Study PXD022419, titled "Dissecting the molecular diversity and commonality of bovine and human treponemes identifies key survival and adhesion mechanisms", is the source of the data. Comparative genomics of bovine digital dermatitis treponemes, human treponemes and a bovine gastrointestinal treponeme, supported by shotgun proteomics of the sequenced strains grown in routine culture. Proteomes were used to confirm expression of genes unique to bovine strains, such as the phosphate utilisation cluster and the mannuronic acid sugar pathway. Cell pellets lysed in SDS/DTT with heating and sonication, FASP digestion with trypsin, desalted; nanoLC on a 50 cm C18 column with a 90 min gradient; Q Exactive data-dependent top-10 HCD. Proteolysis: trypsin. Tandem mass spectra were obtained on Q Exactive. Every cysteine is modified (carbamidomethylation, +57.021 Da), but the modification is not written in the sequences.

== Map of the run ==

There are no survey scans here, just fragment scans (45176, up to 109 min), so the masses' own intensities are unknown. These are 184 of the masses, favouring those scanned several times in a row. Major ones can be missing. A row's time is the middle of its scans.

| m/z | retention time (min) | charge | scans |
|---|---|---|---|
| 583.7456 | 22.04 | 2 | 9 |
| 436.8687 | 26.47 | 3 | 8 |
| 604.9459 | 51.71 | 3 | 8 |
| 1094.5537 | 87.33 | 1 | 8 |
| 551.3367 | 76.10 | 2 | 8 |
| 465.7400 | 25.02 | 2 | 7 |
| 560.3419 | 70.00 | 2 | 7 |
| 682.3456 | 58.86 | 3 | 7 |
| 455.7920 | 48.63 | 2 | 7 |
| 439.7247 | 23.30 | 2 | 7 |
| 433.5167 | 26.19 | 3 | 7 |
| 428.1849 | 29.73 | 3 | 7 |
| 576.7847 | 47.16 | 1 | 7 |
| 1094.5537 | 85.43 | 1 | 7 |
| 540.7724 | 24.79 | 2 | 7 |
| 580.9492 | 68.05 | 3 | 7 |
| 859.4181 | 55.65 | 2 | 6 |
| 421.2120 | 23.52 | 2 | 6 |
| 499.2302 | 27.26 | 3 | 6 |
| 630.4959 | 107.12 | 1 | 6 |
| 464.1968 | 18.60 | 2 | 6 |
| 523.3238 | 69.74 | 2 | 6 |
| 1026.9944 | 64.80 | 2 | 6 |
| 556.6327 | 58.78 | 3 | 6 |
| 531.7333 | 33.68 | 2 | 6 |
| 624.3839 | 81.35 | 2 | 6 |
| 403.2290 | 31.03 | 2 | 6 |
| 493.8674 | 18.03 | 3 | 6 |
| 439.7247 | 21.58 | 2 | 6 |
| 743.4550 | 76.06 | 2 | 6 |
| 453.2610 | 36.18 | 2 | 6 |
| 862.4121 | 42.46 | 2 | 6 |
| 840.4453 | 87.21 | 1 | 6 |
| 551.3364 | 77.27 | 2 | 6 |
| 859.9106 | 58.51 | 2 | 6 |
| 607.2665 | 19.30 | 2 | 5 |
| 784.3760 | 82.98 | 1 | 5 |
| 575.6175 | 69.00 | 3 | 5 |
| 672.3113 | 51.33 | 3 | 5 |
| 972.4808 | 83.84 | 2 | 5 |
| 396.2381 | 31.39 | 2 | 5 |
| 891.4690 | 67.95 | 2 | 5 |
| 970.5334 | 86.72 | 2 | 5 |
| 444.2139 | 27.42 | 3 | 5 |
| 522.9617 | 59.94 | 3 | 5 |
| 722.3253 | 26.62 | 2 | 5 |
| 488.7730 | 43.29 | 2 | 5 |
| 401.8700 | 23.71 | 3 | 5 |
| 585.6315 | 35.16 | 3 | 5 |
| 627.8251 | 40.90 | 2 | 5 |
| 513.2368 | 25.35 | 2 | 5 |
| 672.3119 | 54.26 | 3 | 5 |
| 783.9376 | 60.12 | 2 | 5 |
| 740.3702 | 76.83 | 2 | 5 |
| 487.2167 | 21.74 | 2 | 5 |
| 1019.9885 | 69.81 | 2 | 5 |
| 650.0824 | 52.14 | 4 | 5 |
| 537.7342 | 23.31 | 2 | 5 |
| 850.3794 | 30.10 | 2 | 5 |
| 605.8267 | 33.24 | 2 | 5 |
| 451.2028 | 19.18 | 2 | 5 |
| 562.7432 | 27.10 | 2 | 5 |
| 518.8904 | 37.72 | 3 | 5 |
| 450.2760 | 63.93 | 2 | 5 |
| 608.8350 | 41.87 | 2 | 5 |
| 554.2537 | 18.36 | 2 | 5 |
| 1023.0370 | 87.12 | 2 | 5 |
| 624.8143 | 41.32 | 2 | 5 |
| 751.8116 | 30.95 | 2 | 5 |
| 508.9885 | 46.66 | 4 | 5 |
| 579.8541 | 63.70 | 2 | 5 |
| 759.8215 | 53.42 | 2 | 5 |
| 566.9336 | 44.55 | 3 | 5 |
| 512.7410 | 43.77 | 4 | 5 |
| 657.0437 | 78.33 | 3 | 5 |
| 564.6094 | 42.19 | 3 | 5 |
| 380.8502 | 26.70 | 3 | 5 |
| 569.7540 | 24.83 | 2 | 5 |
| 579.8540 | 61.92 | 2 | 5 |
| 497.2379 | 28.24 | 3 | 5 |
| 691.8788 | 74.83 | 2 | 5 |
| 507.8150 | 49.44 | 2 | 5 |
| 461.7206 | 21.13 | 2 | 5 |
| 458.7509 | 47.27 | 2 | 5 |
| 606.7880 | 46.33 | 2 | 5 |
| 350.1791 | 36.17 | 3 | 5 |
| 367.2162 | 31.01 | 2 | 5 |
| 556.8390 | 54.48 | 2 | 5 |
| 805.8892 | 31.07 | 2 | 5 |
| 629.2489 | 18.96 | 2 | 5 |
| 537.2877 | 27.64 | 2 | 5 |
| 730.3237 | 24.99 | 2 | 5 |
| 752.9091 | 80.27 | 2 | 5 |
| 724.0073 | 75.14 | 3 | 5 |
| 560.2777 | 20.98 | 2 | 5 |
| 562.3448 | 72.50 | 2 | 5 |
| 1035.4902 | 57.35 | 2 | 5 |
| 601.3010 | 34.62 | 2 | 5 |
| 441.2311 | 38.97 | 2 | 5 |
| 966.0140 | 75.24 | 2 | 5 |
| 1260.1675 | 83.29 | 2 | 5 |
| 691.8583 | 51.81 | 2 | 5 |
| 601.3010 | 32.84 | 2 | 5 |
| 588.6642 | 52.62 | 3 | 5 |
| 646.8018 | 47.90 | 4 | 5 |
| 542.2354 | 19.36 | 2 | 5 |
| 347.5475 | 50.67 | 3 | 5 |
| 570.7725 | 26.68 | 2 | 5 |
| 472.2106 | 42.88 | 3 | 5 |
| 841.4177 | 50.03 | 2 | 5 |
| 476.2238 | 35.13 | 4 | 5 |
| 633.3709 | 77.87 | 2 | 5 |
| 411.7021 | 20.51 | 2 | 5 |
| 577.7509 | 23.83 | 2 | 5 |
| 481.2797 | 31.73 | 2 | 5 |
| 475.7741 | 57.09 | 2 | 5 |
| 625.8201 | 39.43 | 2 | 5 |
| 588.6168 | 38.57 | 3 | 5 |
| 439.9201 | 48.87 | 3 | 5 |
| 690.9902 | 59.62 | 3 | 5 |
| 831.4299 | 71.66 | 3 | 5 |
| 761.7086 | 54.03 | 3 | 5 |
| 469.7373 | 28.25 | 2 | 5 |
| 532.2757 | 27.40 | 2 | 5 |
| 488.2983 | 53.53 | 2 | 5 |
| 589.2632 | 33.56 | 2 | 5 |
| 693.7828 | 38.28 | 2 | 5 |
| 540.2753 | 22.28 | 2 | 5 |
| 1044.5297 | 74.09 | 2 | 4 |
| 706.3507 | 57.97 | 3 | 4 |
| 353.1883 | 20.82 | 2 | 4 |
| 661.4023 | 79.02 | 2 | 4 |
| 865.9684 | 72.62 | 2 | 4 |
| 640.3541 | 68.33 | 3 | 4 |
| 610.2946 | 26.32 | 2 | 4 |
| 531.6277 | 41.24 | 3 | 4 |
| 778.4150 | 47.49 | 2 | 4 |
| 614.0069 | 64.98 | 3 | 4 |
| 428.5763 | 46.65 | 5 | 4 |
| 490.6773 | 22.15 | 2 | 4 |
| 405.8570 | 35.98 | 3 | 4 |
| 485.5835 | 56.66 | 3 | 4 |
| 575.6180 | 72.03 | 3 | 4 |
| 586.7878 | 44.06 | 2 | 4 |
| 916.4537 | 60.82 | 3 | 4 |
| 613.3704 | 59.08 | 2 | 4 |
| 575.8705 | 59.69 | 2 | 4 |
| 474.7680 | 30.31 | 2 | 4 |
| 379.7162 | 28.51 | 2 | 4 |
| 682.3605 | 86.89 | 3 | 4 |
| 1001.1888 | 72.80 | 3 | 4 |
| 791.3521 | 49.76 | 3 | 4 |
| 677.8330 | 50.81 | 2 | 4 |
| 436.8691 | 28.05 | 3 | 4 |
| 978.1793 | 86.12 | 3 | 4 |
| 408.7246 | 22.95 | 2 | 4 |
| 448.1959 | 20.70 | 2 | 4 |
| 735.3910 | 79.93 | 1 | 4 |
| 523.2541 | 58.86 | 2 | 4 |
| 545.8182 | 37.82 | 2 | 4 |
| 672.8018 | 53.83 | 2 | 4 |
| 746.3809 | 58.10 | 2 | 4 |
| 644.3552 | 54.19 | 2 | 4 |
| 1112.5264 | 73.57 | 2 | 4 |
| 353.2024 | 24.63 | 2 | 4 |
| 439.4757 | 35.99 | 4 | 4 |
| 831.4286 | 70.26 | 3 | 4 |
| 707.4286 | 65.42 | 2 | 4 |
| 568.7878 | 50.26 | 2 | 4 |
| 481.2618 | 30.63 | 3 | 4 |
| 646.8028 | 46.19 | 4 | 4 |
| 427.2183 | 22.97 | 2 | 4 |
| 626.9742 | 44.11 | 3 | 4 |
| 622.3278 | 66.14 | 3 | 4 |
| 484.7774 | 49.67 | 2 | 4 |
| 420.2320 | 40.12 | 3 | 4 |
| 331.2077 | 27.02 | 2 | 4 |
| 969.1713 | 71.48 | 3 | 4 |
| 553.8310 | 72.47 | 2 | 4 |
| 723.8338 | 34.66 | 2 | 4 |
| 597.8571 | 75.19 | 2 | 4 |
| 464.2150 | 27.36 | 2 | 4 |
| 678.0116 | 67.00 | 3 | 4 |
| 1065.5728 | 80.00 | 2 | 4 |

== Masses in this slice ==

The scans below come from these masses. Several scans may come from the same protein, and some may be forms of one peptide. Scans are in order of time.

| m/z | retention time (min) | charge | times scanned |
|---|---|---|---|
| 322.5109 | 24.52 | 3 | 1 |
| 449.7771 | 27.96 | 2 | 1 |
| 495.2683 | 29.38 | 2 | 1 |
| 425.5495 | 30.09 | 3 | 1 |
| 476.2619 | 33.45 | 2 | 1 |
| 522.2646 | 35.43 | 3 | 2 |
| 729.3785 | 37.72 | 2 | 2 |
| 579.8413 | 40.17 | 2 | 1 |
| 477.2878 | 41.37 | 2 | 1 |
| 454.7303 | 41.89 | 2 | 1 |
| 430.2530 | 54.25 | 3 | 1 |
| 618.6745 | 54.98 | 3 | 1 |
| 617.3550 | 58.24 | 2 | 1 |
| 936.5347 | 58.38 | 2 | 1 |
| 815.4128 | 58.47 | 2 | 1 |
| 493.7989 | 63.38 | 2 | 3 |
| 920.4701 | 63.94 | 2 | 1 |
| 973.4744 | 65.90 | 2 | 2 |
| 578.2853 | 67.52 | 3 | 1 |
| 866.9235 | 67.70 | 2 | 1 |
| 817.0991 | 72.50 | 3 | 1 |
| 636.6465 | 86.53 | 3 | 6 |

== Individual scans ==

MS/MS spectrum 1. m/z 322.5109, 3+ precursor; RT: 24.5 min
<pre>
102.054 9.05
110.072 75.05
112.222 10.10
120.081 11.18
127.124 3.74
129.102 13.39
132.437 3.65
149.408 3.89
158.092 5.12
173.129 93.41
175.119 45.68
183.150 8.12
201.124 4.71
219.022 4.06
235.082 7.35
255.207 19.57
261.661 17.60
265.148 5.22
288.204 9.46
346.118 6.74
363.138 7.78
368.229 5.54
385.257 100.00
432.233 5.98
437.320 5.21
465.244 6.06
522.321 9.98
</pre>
Sequence: SIENHPLR, probability 0.99
Protein: DUF1015 domain-containing protein (TPE_1961, S5ZVT9, Treponema pedis)
Explained peaks: imm. E at 102.054; imm. H at 110.072; y1-NH3 at 158.092; a2 at 173.129; y1 at 175.119; b2 at 201.124; y4^2 at 261.661; y2 at 288.204; y3-NH3 at 368.229; y3 at 385.257; y4 at 522.321

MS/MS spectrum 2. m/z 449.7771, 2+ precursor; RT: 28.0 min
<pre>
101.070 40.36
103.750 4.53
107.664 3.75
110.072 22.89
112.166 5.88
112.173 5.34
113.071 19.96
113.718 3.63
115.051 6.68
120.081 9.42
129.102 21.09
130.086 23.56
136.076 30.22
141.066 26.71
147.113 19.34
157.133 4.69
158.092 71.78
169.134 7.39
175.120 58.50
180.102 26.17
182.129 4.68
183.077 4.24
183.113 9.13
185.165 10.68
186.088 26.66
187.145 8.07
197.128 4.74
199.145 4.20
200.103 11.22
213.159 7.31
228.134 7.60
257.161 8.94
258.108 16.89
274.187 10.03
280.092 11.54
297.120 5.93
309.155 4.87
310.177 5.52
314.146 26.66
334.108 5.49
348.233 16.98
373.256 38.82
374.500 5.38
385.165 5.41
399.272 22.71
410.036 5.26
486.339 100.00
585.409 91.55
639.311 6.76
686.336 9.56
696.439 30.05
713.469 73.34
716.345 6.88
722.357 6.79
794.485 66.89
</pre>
Sequence: NAQVIVVR, probability 0.99
Protein: Amino acid ABC transporter amino acid-binding protein (TPE_0548, S6A815, Treponema pedis)
Explained peaks: imm. Q at 101.070; a2 at 158.092; y1 at 175.120; int(VI-CO) at 185.165; b2 at 186.088; int(VV) at 199.145; int(AQ) at 200.103; int(VI) at 213.159; int(QV) at 228.134; y2-NH3 at 257.161; y2 at 274.187; b3-NH3 at 297.120; b3 at 314.146; y3 at 373.256; y4 at 486.339; y5 at 585.409; y6-NH3 at 696.439; y6 at 713.469

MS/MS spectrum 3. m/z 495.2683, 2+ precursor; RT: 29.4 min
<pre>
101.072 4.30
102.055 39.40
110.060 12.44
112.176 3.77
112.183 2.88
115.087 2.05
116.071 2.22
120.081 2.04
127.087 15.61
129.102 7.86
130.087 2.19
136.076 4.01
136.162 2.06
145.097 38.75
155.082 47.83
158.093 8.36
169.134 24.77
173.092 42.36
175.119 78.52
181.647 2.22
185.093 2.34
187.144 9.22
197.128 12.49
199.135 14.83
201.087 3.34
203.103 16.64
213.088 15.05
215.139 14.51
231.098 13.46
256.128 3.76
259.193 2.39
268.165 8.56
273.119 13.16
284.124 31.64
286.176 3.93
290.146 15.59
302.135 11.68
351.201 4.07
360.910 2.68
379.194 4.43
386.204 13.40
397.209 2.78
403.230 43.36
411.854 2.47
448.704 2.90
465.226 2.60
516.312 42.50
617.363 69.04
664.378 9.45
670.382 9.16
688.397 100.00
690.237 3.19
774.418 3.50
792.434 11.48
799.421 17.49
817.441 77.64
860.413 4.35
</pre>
Sequence: ATEATILDR, probability 0.99
Protein: DUF1015 domain-containing protein (TPE_1961, S5ZVT9, Treponema pedis)
Explained peaks: imm. E at 102.055; a2 at 145.097; b2-H2O at 155.082; y1-NH3 at 158.093; b2 at 173.092; y1 at 175.119; int(TI-CO) at 187.144; int(TI-H2O) at 197.128; int(EA) at 201.087; int(TE-CO) at 203.103; int(TE-H2O) at 213.088; int(TI) at 215.139; int(TE) at 231.098; int(ATI-H2O) at 268.165; y2-NH3 at 273.119; b3-H2O at 284.124; int(ATI) at 286.176; y2 at 290.146; b3 at 302.135; y3-NH3 at 386.204; y3 at 403.230; y4 at 516.312; y5 at 617.363; y6-H2O at 670.382; y6 at 688.397; y7 at 817.441

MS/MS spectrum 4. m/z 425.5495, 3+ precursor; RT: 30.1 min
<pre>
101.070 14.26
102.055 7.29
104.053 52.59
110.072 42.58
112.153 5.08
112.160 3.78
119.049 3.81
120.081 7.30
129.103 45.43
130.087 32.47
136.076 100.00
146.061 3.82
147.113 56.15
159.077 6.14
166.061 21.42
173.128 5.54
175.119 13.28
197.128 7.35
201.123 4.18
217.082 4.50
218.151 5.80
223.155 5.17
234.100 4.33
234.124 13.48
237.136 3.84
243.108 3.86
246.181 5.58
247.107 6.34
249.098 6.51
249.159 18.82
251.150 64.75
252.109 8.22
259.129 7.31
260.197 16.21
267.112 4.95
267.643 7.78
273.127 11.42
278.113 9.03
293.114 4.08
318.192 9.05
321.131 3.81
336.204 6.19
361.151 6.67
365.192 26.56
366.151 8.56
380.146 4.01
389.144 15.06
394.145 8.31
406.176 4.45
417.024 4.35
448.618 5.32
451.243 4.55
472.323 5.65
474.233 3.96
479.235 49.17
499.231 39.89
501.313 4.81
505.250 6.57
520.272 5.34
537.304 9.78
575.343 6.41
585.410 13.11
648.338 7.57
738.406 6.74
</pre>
Sequence: IHNNMQNYIK, probability 0.95
Protein: DUF1015 domain-containing protein (TPE_1961, S5ZVT9, Treponema pedis)
Explained peaks: imm. Q at 101.070; imm. M at 104.053; imm. H at 110.072; y1-H2O at 129.103; y1-NH3 at 130.087; imm. Y at 136.076; y1 at 147.113; a2 at 223.155; int(QN) at 243.108; b2 at 251.150; int(HN) at 252.109; y2 at 260.197; int(NY) at 278.113; b3 at 365.192; int(HNN) at 366.151; int(QNY) at 406.176; a4 at 451.243; b4 at 479.235; y4-NH3 at 520.272; y4 at 537.304; y5-NH3 at 648.338

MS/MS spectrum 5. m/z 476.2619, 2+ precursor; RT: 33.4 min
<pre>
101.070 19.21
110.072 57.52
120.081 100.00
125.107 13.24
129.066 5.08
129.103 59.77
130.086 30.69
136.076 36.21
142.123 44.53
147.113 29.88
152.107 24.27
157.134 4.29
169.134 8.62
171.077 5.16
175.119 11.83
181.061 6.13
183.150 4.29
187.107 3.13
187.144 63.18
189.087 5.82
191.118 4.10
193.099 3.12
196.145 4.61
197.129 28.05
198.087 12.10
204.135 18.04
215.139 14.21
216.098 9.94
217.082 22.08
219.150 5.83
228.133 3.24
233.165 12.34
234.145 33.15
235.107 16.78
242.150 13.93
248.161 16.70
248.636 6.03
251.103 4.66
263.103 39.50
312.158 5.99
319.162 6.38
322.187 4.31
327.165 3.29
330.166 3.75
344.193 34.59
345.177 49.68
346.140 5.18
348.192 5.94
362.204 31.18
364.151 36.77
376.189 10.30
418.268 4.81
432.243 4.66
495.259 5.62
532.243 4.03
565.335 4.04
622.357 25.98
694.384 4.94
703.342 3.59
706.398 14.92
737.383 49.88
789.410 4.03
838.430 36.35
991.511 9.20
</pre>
Sequence: LTDFIQSK, probability 0.95
Protein: DUF1015 domain-containing protein (TPE_1961, S5ZVT9, Treponema pedis)
Explained peaks: imm. Q at 101.070; imm. F at 120.081; y1-H2O at 129.103; y1-NH3 at 130.086; y1 at 147.113; a2 at 187.144; int(TD-CO) at 189.087; b2-H2O at 197.129; int(QS-H2O) at 198.087; b2 at 215.139; int(QS) at 216.098; int(TD) at 217.082; y2 at 234.145; int(DF-CO) at 235.107; int(IQ) at 242.150; int(DF) at 263.103; b3-H2O at 312.158; b3 at 330.166; y3-H2O at 344.193; y3-NH3 at 345.177; int(TDF-H2O) at 346.140; y3 at 362.204; int(TDF) at 364.151; int(DFI) at 376.189; y5 at 622.357; y6 at 737.383; y7 at 838.430

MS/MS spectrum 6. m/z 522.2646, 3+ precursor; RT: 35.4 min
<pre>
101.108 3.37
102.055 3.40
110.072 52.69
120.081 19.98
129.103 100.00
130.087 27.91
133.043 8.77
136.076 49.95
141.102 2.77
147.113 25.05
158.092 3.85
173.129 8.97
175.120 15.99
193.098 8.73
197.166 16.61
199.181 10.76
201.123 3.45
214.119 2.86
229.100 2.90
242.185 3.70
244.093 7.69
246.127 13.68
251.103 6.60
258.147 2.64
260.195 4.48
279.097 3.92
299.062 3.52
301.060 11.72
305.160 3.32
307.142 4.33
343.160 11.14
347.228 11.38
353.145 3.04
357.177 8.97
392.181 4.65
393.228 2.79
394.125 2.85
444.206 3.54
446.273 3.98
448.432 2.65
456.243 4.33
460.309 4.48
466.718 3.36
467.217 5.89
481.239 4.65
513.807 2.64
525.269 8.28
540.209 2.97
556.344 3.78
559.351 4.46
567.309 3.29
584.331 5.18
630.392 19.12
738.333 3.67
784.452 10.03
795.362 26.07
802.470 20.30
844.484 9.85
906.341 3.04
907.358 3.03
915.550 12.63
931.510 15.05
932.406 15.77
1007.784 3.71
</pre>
Sequence: KIDYIHGTDEAFR, probability 0.99
Protein: DUF1015 domain-containing protein (TPE_1961, S5ZVT9, Treponema pedis)
Explained peaks: a1 at 101.108; imm. E at 102.055; imm. H at 110.072; imm. F at 120.081; imm. Y at 136.076; y1-NH3 at 158.092; y1 at 175.120; b2 at 242.185; y2-NH3 at 305.160; int(IDY) at 392.181; y3 at 393.228; b8-NH3^2 at 456.243; y8^2 at 466.718; y6 at 738.333; y7 at 795.362; y8 at 932.406
Probably co-isolated: KIIDNISLK [z=2] - y1 at 147.113; y2 at 260.195; y3 at 347.228; y4 at 460.309; b7 at 784.452; y7 at 802.470; y8 at 915.550

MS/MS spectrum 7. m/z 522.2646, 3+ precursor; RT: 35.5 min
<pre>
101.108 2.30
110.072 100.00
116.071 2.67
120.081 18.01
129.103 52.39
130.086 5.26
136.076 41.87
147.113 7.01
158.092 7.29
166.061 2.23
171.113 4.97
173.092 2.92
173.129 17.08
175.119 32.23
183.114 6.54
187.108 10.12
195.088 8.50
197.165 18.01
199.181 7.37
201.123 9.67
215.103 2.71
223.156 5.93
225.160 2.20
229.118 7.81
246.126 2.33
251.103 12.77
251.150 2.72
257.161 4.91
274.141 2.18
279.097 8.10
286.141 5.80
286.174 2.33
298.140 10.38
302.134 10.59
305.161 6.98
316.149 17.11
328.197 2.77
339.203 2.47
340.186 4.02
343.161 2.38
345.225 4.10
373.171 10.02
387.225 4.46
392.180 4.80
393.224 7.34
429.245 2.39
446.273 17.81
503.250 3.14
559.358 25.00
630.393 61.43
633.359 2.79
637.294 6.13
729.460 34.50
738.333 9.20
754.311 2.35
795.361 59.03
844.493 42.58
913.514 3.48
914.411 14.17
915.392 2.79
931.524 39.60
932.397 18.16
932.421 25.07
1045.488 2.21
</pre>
Same precursor as scan 6 and at about the same time. The peaks in common include scan 6's y1, y3, y7 and y8.
Sequence: KIDYIHGTDEAFR, probability 0.99
Protein: DUF1015 domain-containing protein (TPE_1961, S5ZVT9, Treponema pedis)
Explained peaks: a1 at 101.108; imm. H at 110.072; imm. F at 120.081; imm. Y at 136.076; y1-NH3 at 158.092; y1 at 175.119; b2-NH3 at 225.160; y2-NH3 at 305.161; b3-H2O at 339.203; b3-NH3 at 340.186; int(IDY) at 392.180; y3 at 393.224; b4-NH3 at 503.250; b5 at 633.359; y5 at 637.294; y7 at 795.361; y8-H2O at 914.411; y8-NH3 at 915.392; y8 at 932.421
Probably co-isolated: ISDVAITAVR [z=2] - b2 at 201.123; b3 at 316.149; y3 at 345.225; y4 at 446.273; y5 at 559.358; y6 at 630.393; y7 at 729.460; y8 at 844.493; y9 at 931.524

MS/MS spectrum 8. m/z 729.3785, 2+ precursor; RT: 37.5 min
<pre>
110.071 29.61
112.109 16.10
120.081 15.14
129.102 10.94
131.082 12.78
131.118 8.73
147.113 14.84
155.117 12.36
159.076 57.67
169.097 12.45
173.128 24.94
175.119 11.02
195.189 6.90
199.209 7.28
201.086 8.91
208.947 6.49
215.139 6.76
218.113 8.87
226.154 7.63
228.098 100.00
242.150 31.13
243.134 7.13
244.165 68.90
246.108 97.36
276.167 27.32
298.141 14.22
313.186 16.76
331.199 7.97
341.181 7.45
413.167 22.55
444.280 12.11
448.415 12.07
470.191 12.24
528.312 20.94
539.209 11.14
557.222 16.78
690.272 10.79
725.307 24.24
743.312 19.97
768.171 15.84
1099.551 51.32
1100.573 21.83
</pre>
Sequence: TGSIPAEDGSVSIPK, probability 0.90
Protein: DUF1015 domain-containing protein (TPE_1961, S5ZVT9, Treponema pedis)
Explained peaks: y1-H2O at 129.102; a2 at 131.082; y1 at 147.113; b2 at 159.076; int(PA) at 169.097; int(AE) at 201.086; a3 at 218.113; y2-H2O at 226.154; b3-H2O at 228.098; y2 at 244.165; b3 at 246.108; int(PAE) at 298.141; b4-H2O at 341.181; int(PAED) at 413.167; y4 at 444.280; int(PAEDG) at 470.191; int(PAEDGS) at 557.222

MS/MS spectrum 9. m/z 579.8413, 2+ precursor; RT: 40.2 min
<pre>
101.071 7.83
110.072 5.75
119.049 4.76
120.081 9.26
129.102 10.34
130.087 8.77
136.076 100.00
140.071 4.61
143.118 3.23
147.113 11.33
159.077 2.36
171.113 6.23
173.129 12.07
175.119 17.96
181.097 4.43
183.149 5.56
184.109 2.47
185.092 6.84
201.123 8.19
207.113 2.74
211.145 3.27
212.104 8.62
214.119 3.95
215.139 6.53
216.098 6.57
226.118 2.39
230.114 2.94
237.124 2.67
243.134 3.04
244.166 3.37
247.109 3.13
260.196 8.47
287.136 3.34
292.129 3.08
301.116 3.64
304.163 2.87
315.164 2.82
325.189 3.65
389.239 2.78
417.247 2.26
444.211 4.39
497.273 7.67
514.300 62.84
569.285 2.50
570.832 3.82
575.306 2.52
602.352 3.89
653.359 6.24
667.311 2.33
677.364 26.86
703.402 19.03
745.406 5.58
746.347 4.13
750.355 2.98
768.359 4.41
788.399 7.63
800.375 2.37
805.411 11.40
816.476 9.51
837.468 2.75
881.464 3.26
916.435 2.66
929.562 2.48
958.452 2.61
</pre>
Sequence: QTLITNVEIK, probability 0.99
Protein: DUF2271 domain-containing protein (TPE_0711, S5ZKW7, Treponema pedis)
Explained peaks: a1 at 101.071; y1-H2O at 129.102; y1-NH3 at 130.087; y1 at 147.113; b2-H2O at 212.104; b2 at 230.114; y2 at 260.196; b3-H2O at 325.189; y3 at 389.239; p-H2O^2 at 570.832; y5 at 602.352; b6-H2O at 653.359; y6 at 703.402; y7 at 816.476; b8-H2O at 881.464; y8 at 929.562

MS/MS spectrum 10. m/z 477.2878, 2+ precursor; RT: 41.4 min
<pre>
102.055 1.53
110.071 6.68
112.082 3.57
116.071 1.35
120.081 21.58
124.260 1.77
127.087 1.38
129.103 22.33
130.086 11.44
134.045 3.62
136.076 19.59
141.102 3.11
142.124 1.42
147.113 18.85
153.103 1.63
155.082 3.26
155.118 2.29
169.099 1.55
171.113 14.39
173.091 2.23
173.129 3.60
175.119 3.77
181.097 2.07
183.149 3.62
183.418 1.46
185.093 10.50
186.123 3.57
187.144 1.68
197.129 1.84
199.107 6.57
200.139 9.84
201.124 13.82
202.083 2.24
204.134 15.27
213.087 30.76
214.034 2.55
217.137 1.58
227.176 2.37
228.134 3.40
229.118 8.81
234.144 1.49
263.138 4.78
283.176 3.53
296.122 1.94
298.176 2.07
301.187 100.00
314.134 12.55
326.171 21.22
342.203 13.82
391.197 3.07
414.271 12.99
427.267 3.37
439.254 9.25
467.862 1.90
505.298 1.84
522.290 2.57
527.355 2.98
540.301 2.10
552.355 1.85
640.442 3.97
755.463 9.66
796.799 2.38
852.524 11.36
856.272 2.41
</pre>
Sequence: TPDILLPGK, probability 0.99
Protein: DUF1015 domain-containing protein (TPE_1961, S5ZVT9, Treponema pedis)
Explained peaks: int(PG-CO) at 127.087; y1-H2O at 129.103; y1-NH3 at 130.086; y1 at 147.113; int(PG) at 155.082; a2 at 171.113; b2-H2O at 181.097; int(PD-CO) at 185.093; y2-H2O at 186.123; b2 at 199.107; int(DI-CO) at 201.124; y2 at 204.134; int(PD) at 213.087; int(IL) at 227.176; int(DI) at 229.118; y3-H2O at 283.176; b3-H2O at 296.122; y3 at 301.187; b3 at 314.134; int(PDI) at 326.171; int(DIL) at 342.203; y4 at 414.271; int(PDIL) at 439.254; b5-H2O at 522.290; y5 at 527.355; b5 at 540.301; y6 at 640.442; y7 at 755.463; y8 at 852.524

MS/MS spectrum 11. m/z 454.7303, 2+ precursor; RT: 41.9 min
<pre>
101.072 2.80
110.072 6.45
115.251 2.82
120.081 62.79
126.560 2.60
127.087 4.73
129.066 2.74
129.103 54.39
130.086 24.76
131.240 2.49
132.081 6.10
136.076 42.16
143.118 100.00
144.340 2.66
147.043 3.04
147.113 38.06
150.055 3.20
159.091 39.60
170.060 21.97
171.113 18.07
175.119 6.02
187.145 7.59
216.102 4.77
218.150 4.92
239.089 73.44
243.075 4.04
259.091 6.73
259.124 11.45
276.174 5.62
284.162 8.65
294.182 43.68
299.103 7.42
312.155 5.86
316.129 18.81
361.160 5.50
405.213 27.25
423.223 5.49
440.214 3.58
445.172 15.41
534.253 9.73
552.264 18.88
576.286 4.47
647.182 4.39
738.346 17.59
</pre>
Sequence: AVWEEFK, probability 0.99
Protein: DUF1015 domain-containing protein (TPE_1961, S5ZVT9, Treponema pedis)
Explained peaks: imm. F at 120.081; y1-H2O at 129.103; y1-NH3 at 130.086; a2 at 143.118; y1 at 147.113; imm. W at 159.091; b2 at 171.113; int(EE) at 259.091; y2 at 294.182; int(WE) at 316.129; y5-NH3^2 at 361.160; y3-H2O at 405.213; y3 at 423.223; int(WEE) at 445.172; y4-H2O at 534.253; y4 at 552.264; y5 at 738.346

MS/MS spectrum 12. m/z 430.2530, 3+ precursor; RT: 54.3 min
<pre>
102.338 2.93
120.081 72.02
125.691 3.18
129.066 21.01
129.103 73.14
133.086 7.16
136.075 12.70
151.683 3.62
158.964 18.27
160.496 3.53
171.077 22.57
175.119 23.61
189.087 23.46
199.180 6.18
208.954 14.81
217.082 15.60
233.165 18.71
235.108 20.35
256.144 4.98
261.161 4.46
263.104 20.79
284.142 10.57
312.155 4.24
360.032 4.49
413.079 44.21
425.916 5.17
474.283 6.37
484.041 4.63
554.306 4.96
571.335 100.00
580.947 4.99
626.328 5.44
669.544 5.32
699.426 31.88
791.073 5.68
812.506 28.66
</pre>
Sequence: TDFLIKPWLR, probability 0.99
Protein: ABC transporter permease (TPE_0937, S5ZZ24, Treponema pedis)
Explained peaks: imm. F at 120.081; y1 at 175.119; a2 at 189.087; b2 at 217.082; int(FL-CO) at 233.165; int(DF-CO) at 235.108; int(PW-CO) at 256.144; int(FL) at 261.161; int(DF) at 263.104; int(PW) at 284.142; y3 at 474.283; y4-NH3 at 554.306; y4 at 571.335; y5 at 699.426; y6 at 812.506

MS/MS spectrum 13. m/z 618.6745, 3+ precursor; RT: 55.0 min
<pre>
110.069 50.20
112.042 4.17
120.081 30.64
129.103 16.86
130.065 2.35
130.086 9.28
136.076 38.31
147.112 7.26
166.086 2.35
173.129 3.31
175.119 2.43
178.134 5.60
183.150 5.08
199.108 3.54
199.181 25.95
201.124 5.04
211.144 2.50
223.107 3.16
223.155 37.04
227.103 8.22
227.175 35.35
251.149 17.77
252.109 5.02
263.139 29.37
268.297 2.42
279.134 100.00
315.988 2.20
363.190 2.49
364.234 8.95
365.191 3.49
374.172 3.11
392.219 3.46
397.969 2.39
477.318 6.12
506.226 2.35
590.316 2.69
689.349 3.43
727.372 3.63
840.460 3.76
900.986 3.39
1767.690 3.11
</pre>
Sequence: HIILPEFYLHNLSEK selected as M+1, probability 0.99
Protein: DUF1015 domain-containing protein (TPE_1961, S5ZVT9, Treponema pedis)
Explained peaks: imm. H at 110.069; imm. F at 120.081; y1-H2O at 129.103; y1-NH3 at 130.086; imm. Y at 136.076; y1 at 147.112; int(LS-CO) at 173.129; int(LP-CO) at 183.150; int(PE-CO) at 199.108; int(II-CO) at 199.181; int(LS) at 201.124; int(LP) at 211.144; a2 at 223.155; int(PE) at 227.103; int(II) at 227.175; b2 at 251.149; int(HN) at 252.109; y3 at 363.190; b3 at 364.234; int(LHN) at 365.191; int(PEF) at 374.172; b4 at 477.318; y5 at 590.316; y6 at 727.372; y7 at 840.460

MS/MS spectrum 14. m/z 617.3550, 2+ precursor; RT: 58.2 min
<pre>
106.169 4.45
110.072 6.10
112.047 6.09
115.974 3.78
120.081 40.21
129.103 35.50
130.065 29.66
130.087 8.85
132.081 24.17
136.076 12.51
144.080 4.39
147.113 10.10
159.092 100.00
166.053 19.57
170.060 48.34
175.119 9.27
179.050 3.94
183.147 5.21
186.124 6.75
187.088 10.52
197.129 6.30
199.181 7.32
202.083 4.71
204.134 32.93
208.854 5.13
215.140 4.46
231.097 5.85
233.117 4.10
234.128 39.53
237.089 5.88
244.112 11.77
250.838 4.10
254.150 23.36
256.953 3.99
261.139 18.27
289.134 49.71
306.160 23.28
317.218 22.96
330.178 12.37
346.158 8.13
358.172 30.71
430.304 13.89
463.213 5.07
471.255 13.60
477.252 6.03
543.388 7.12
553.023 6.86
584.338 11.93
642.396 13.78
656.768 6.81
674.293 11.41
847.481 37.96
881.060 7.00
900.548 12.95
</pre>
Sequence: WFGSNVIIIGK, probability 0.99
Protein: Amino acid ABC transporter amino acid-binding protein (TPE_0548, S6A815, Treponema pedis)
Explained peaks: imm. F at 120.081; y1-H2O at 129.103; y1-NH3 at 130.087; y1 at 147.113; imm. W at 159.092; y2-H2O at 186.124; y2 at 204.134; a2 at 306.160; y3 at 317.218; int(GSNV) at 358.172; y4 at 430.304; y5 at 543.388; b6-NH3 at 674.293; y9 at 900.548

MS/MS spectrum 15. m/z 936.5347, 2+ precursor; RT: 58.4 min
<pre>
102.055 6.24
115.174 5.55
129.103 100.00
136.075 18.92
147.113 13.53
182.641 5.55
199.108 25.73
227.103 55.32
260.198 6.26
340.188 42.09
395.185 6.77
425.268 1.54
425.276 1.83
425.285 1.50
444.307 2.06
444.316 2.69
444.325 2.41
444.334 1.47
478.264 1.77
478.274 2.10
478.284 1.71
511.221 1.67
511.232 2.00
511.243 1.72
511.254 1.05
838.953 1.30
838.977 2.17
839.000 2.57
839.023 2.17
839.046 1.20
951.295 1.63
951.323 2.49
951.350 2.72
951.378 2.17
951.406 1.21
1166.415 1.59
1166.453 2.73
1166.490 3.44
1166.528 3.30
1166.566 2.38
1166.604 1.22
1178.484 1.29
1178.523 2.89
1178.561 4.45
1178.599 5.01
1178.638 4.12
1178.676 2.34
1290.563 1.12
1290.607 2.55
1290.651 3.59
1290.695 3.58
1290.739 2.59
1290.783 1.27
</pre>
Sequence: unknown

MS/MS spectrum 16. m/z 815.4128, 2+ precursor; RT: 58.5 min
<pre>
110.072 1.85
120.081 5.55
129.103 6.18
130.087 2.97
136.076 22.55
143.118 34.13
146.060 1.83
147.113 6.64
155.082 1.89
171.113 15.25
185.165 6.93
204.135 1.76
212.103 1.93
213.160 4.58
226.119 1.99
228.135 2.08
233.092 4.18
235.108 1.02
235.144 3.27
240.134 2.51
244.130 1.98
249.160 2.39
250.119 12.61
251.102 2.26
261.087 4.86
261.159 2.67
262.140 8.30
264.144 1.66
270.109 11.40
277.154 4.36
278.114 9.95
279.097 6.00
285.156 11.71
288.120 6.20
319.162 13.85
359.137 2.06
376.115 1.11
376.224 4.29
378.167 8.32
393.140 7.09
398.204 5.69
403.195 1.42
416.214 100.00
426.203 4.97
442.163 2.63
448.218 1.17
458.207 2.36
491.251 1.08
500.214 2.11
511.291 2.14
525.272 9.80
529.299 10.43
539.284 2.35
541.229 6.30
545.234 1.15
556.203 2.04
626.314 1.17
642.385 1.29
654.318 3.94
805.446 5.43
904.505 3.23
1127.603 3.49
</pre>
Sequence: MIASAAGQEIELPDGK, probability 0.90
Protein: Energy-dependent translational throttle protein EttA (ettA, A0A7W8LL80, Treponema ruminis)
Explained peaks: y1-H2O at 129.103; y1-NH3 at 130.087; y1 at 147.113; y2 at 204.135; int(PDG) at 270.109; y3 at 319.162; y4-H2O at 398.204; y4 at 416.214; y5-H2O at 511.291; y5 at 529.299

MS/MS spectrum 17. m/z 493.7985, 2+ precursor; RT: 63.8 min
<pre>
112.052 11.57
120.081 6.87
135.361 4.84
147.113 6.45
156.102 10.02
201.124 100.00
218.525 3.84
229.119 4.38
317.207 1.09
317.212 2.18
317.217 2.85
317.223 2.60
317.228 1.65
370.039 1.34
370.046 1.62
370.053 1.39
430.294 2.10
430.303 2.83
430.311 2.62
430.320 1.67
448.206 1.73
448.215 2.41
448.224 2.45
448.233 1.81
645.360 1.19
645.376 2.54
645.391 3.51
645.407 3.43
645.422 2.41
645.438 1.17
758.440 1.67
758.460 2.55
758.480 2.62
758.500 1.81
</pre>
Sequence: DILNTLAVK, probability 0.98
Protein: TPR protein (TPE_0966, S5ZLK4, Treponema pedis)
Explained peaks: y1 at 147.113; a2 at 201.124; b2 at 229.119; y3 at 317.217; y4 at 430.303; y6 at 645.391; y7 at 758.480

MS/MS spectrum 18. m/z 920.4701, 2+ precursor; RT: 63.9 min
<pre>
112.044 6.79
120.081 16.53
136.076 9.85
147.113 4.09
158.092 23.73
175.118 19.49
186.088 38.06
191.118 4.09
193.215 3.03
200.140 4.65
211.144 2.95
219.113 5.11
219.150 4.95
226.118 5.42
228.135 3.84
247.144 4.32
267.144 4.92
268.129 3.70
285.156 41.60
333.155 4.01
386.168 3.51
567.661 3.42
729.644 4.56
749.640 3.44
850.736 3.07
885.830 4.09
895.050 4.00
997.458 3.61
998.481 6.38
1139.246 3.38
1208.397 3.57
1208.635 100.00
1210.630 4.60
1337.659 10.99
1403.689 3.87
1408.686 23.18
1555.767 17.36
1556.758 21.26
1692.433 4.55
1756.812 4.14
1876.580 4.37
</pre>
Sequence: NAVFAEPISSMIYIER, probability 0.90
Protein: DUF1015 domain-containing protein (TPE_1961, S5ZVT9, Treponema pedis)
Explained peaks: imm. F at 120.081; imm. Y at 136.076; a2 at 158.092; y1 at 175.118; b2 at 186.088; int(FA-CO) at 191.118; int(PI) at 211.144; int(FA) at 219.113; int(VF) at 247.144; b3-H2O at 267.144; b3-NH3 at 268.129; b3 at 285.156; y8 at 998.481; y10 at 1208.635; y11 at 1337.659; y12 at 1408.686; y13 at 1555.767; y13 iso1 at 1556.758

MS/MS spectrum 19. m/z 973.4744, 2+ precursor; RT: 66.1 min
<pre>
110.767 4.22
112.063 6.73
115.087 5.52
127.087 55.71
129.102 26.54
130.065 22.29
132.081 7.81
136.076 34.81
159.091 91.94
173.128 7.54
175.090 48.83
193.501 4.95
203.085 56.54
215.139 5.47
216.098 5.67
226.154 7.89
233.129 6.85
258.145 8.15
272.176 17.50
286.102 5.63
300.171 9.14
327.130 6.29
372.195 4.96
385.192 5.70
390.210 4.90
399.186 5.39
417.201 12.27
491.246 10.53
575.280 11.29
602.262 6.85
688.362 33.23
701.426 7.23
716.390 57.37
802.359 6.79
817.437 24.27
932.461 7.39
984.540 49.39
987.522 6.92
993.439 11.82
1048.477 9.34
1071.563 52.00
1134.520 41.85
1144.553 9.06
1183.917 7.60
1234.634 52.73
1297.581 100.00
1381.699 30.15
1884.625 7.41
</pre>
Sequence: WGTGYFYSPADVINISR, probability 0.90
Protein: Uncharacterized protein (HMPREF9195_00692, A0AA87TGZ4, Treponema medium)
Explained peaks: imm. Y at 136.076; imm. W at 159.091; int(GTG) at 216.098; y6 at 701.426; y9 at 984.540; y10 at 1071.563; y11 at 1234.634; y12 at 1381.699

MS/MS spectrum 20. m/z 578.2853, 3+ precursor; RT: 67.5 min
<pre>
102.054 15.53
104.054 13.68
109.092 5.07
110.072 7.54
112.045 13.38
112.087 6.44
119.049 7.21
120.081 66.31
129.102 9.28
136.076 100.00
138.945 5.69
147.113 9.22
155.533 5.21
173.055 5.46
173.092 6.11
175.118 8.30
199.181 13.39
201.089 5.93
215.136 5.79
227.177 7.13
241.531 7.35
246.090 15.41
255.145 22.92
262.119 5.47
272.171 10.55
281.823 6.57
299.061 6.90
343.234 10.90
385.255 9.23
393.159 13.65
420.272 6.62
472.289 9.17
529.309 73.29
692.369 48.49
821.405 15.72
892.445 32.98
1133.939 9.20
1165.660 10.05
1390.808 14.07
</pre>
Sequence: MNFFSTIAEYGSLPR, probability 0.99
Protein: DUF1015 domain-containing protein (TPE_1961, S5ZVT9, Treponema pedis)
Explained peaks: imm. E at 102.054; imm. M at 104.054; imm. R-NH3 at 112.087; imm. F at 120.081; imm. Y at 136.076; y1 at 175.118; b2 at 246.090; y2-NH3 at 255.145; int(NF) at 262.119; y2 at 272.171; y3 at 385.255; b3 at 393.159; y4 at 472.289; y5 at 529.309; y6 at 692.369; y7 at 821.405; y8 at 892.445

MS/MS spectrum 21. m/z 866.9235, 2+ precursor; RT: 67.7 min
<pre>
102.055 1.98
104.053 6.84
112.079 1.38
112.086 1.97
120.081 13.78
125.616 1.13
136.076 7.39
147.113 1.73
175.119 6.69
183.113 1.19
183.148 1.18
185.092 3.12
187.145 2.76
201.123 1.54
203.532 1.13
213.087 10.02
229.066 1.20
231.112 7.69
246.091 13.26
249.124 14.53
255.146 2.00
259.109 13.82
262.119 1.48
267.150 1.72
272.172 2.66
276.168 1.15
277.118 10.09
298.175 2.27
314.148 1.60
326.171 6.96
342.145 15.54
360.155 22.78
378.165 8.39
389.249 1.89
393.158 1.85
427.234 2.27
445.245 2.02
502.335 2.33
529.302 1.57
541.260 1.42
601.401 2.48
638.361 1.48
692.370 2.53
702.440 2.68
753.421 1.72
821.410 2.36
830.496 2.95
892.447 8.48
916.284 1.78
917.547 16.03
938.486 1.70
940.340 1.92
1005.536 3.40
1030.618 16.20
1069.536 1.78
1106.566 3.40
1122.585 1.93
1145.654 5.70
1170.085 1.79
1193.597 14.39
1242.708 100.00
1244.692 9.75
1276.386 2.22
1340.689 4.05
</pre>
Same neutral mass as scan 20, in a different charge state and at about the same time. The peaks in common include scan 20's b2, b3, y1, y2, y5, y6, y7 and y8.
Sequence: MNFFSTIAEYGSLPR, probability 0.99
Protein: DUF1015 domain-containing protein (TPE_1961, S5ZVT9, Treponema pedis)
Explained peaks: imm. E at 102.055; imm. M at 104.053; imm. R-NH3 at 112.086; imm. F at 120.081; imm. Y at 136.076; y1 at 175.119; b2-NH3 at 229.066; b2 at 246.091; y2-NH3 at 255.146; y2 at 272.172; int(SLP) at 298.175; b3 at 393.158; y5 at 529.302; y6 at 692.370; y7 at 821.410; y8 at 892.447; y9 at 1005.536; y10 at 1106.566; y11 at 1193.597; y12 at 1340.689
Probably co-isolated: EFTLPDISQTVILTR [z=2] - y2 at 276.168; b2 at 277.118; b3 at 378.165; y3 at 389.249; y4 at 502.335; y5 at 601.401; y9 at 1030.618; y10 at 1145.654; y11 at 1242.708

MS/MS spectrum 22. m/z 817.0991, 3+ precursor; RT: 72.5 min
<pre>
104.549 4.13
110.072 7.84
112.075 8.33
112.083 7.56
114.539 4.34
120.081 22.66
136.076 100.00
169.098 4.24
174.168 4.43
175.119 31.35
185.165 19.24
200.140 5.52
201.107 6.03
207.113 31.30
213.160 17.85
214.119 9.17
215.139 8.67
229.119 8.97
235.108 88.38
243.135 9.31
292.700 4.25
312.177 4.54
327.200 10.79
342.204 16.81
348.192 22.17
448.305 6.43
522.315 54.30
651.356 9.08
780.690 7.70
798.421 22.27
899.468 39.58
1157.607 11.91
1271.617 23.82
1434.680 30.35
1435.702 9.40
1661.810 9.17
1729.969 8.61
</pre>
Sequence: YALVEIVNLYDSGLTFEPIHR, probability 0.99
Protein: DUF1015 domain-containing protein (TPE_1961, S5ZVT9, Treponema pedis)
Explained peaks: imm. H at 110.072; imm. F at 120.081; imm. Y at 136.076; y1 at 175.119; int(LV-CO) at 185.165; a2 at 207.113; int(LV) at 213.160; int(VN) at 214.119; int(LT) at 215.139; int(VE) at 229.119; b2 at 235.108; int(EI) at 243.135; y2 at 312.177; int(IVN) at 327.200; int(LVE) at 342.204; b3 at 348.192; y4 at 522.315; y5 at 651.356; y6 at 798.421; y7 at 899.468; y11 at 1271.617; y12 at 1434.680; y14 at 1661.810

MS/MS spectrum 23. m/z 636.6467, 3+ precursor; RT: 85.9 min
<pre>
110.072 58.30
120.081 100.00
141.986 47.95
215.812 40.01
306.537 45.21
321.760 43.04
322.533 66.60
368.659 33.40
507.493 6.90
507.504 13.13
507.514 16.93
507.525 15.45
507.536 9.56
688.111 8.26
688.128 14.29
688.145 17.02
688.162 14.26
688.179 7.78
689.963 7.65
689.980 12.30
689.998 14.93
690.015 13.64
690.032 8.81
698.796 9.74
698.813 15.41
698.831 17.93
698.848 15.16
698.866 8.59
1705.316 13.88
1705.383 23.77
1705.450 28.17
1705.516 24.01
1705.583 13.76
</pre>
Sequence: unknown

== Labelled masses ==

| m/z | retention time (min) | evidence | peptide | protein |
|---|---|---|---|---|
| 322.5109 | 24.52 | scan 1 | SIENHPLR | DUF1015 domain-containing protein (S5ZVT9) |
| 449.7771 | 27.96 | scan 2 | NAQVIVVR | Amino acid ABC transporter amino acid-binding protein (S6A815) |
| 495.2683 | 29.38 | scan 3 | ATEATILDR | DUF1015 domain-containing protein (S5ZVT9) |
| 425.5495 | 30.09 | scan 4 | IHNNMQNYIK | DUF1015 domain-containing protein (S5ZVT9) |
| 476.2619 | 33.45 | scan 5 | LTDFIQSK | DUF1015 domain-containing protein (S5ZVT9) |
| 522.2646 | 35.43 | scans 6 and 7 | KIDYIHGTDEAFR | DUF1015 domain-containing protein (S5ZVT9) |
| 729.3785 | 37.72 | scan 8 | TGSIPAEDGSVSIPK | DUF1015 domain-containing protein (S5ZVT9) |
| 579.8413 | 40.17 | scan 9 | QTLITNVEIK | DUF2271 domain-containing protein (S5ZKW7) |
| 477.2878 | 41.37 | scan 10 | TPDILLPGK | DUF1015 domain-containing protein (S5ZVT9) |
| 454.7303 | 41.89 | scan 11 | AVWEEFK | DUF1015 domain-containing protein (S5ZVT9) |
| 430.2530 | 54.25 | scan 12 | TDFLIKPWLR | ABC transporter permease (S5ZZ24) |
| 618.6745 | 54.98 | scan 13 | HIILPEFYLHNLSEK selected as M+1 | DUF1015 domain-containing protein (S5ZVT9) |
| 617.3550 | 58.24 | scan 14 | WFGSNVIIIGK | Amino acid ABC transporter amino acid-binding protein (S6A815) |
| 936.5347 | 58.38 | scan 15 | unknown | - |
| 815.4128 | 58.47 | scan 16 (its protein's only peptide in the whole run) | MIASAAGQEIELPDGK | ettA (rests on one peptide) |
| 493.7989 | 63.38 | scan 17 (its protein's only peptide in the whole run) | DILNTLAVK | TPR protein (S5ZLK4) (rests on one peptide) |
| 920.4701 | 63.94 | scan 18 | NAVFAEPISSMIYIER | DUF1015 domain-containing protein (S5ZVT9) |
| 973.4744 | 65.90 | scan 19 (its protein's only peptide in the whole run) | WGTGYFYSPADVINISR | Uncharacterized protein (A0AA87TGZ4) (rests on one peptide) |
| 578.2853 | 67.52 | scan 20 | MNFFSTIAEYGSLPR | DUF1015 domain-containing protein (S5ZVT9) |
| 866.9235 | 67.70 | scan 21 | MNFFSTIAEYGSLPR | DUF1015 domain-containing protein (S5ZVT9) |
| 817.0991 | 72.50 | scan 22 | YALVEIVNLYDSGLTFEPIHR | DUF1015 domain-containing protein (S5ZVT9) |
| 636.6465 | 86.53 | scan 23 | unknown | - |

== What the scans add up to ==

- Scans 1, 3, 4, 5, 6, 7, 8, 10, 11, 13, 18, 20, 21 and 22: 12 peptides of DUF1015 domain-containing protein (TPE_1961, S5ZVT9, Treponema pedis). These scans cover residues 11-19, 56-70, 79-104, 136-144, 250-256, 259-302, 312-319, 381-393 and 411-425 of its 446 residues.
- Scans 2 and 14: 2 peptides of Amino acid ABC transporter amino acid-binding protein (TPE_0548, S6A815, Treponema pedis). These scans cover residues 128-135 and 260-270 of its 270 residues.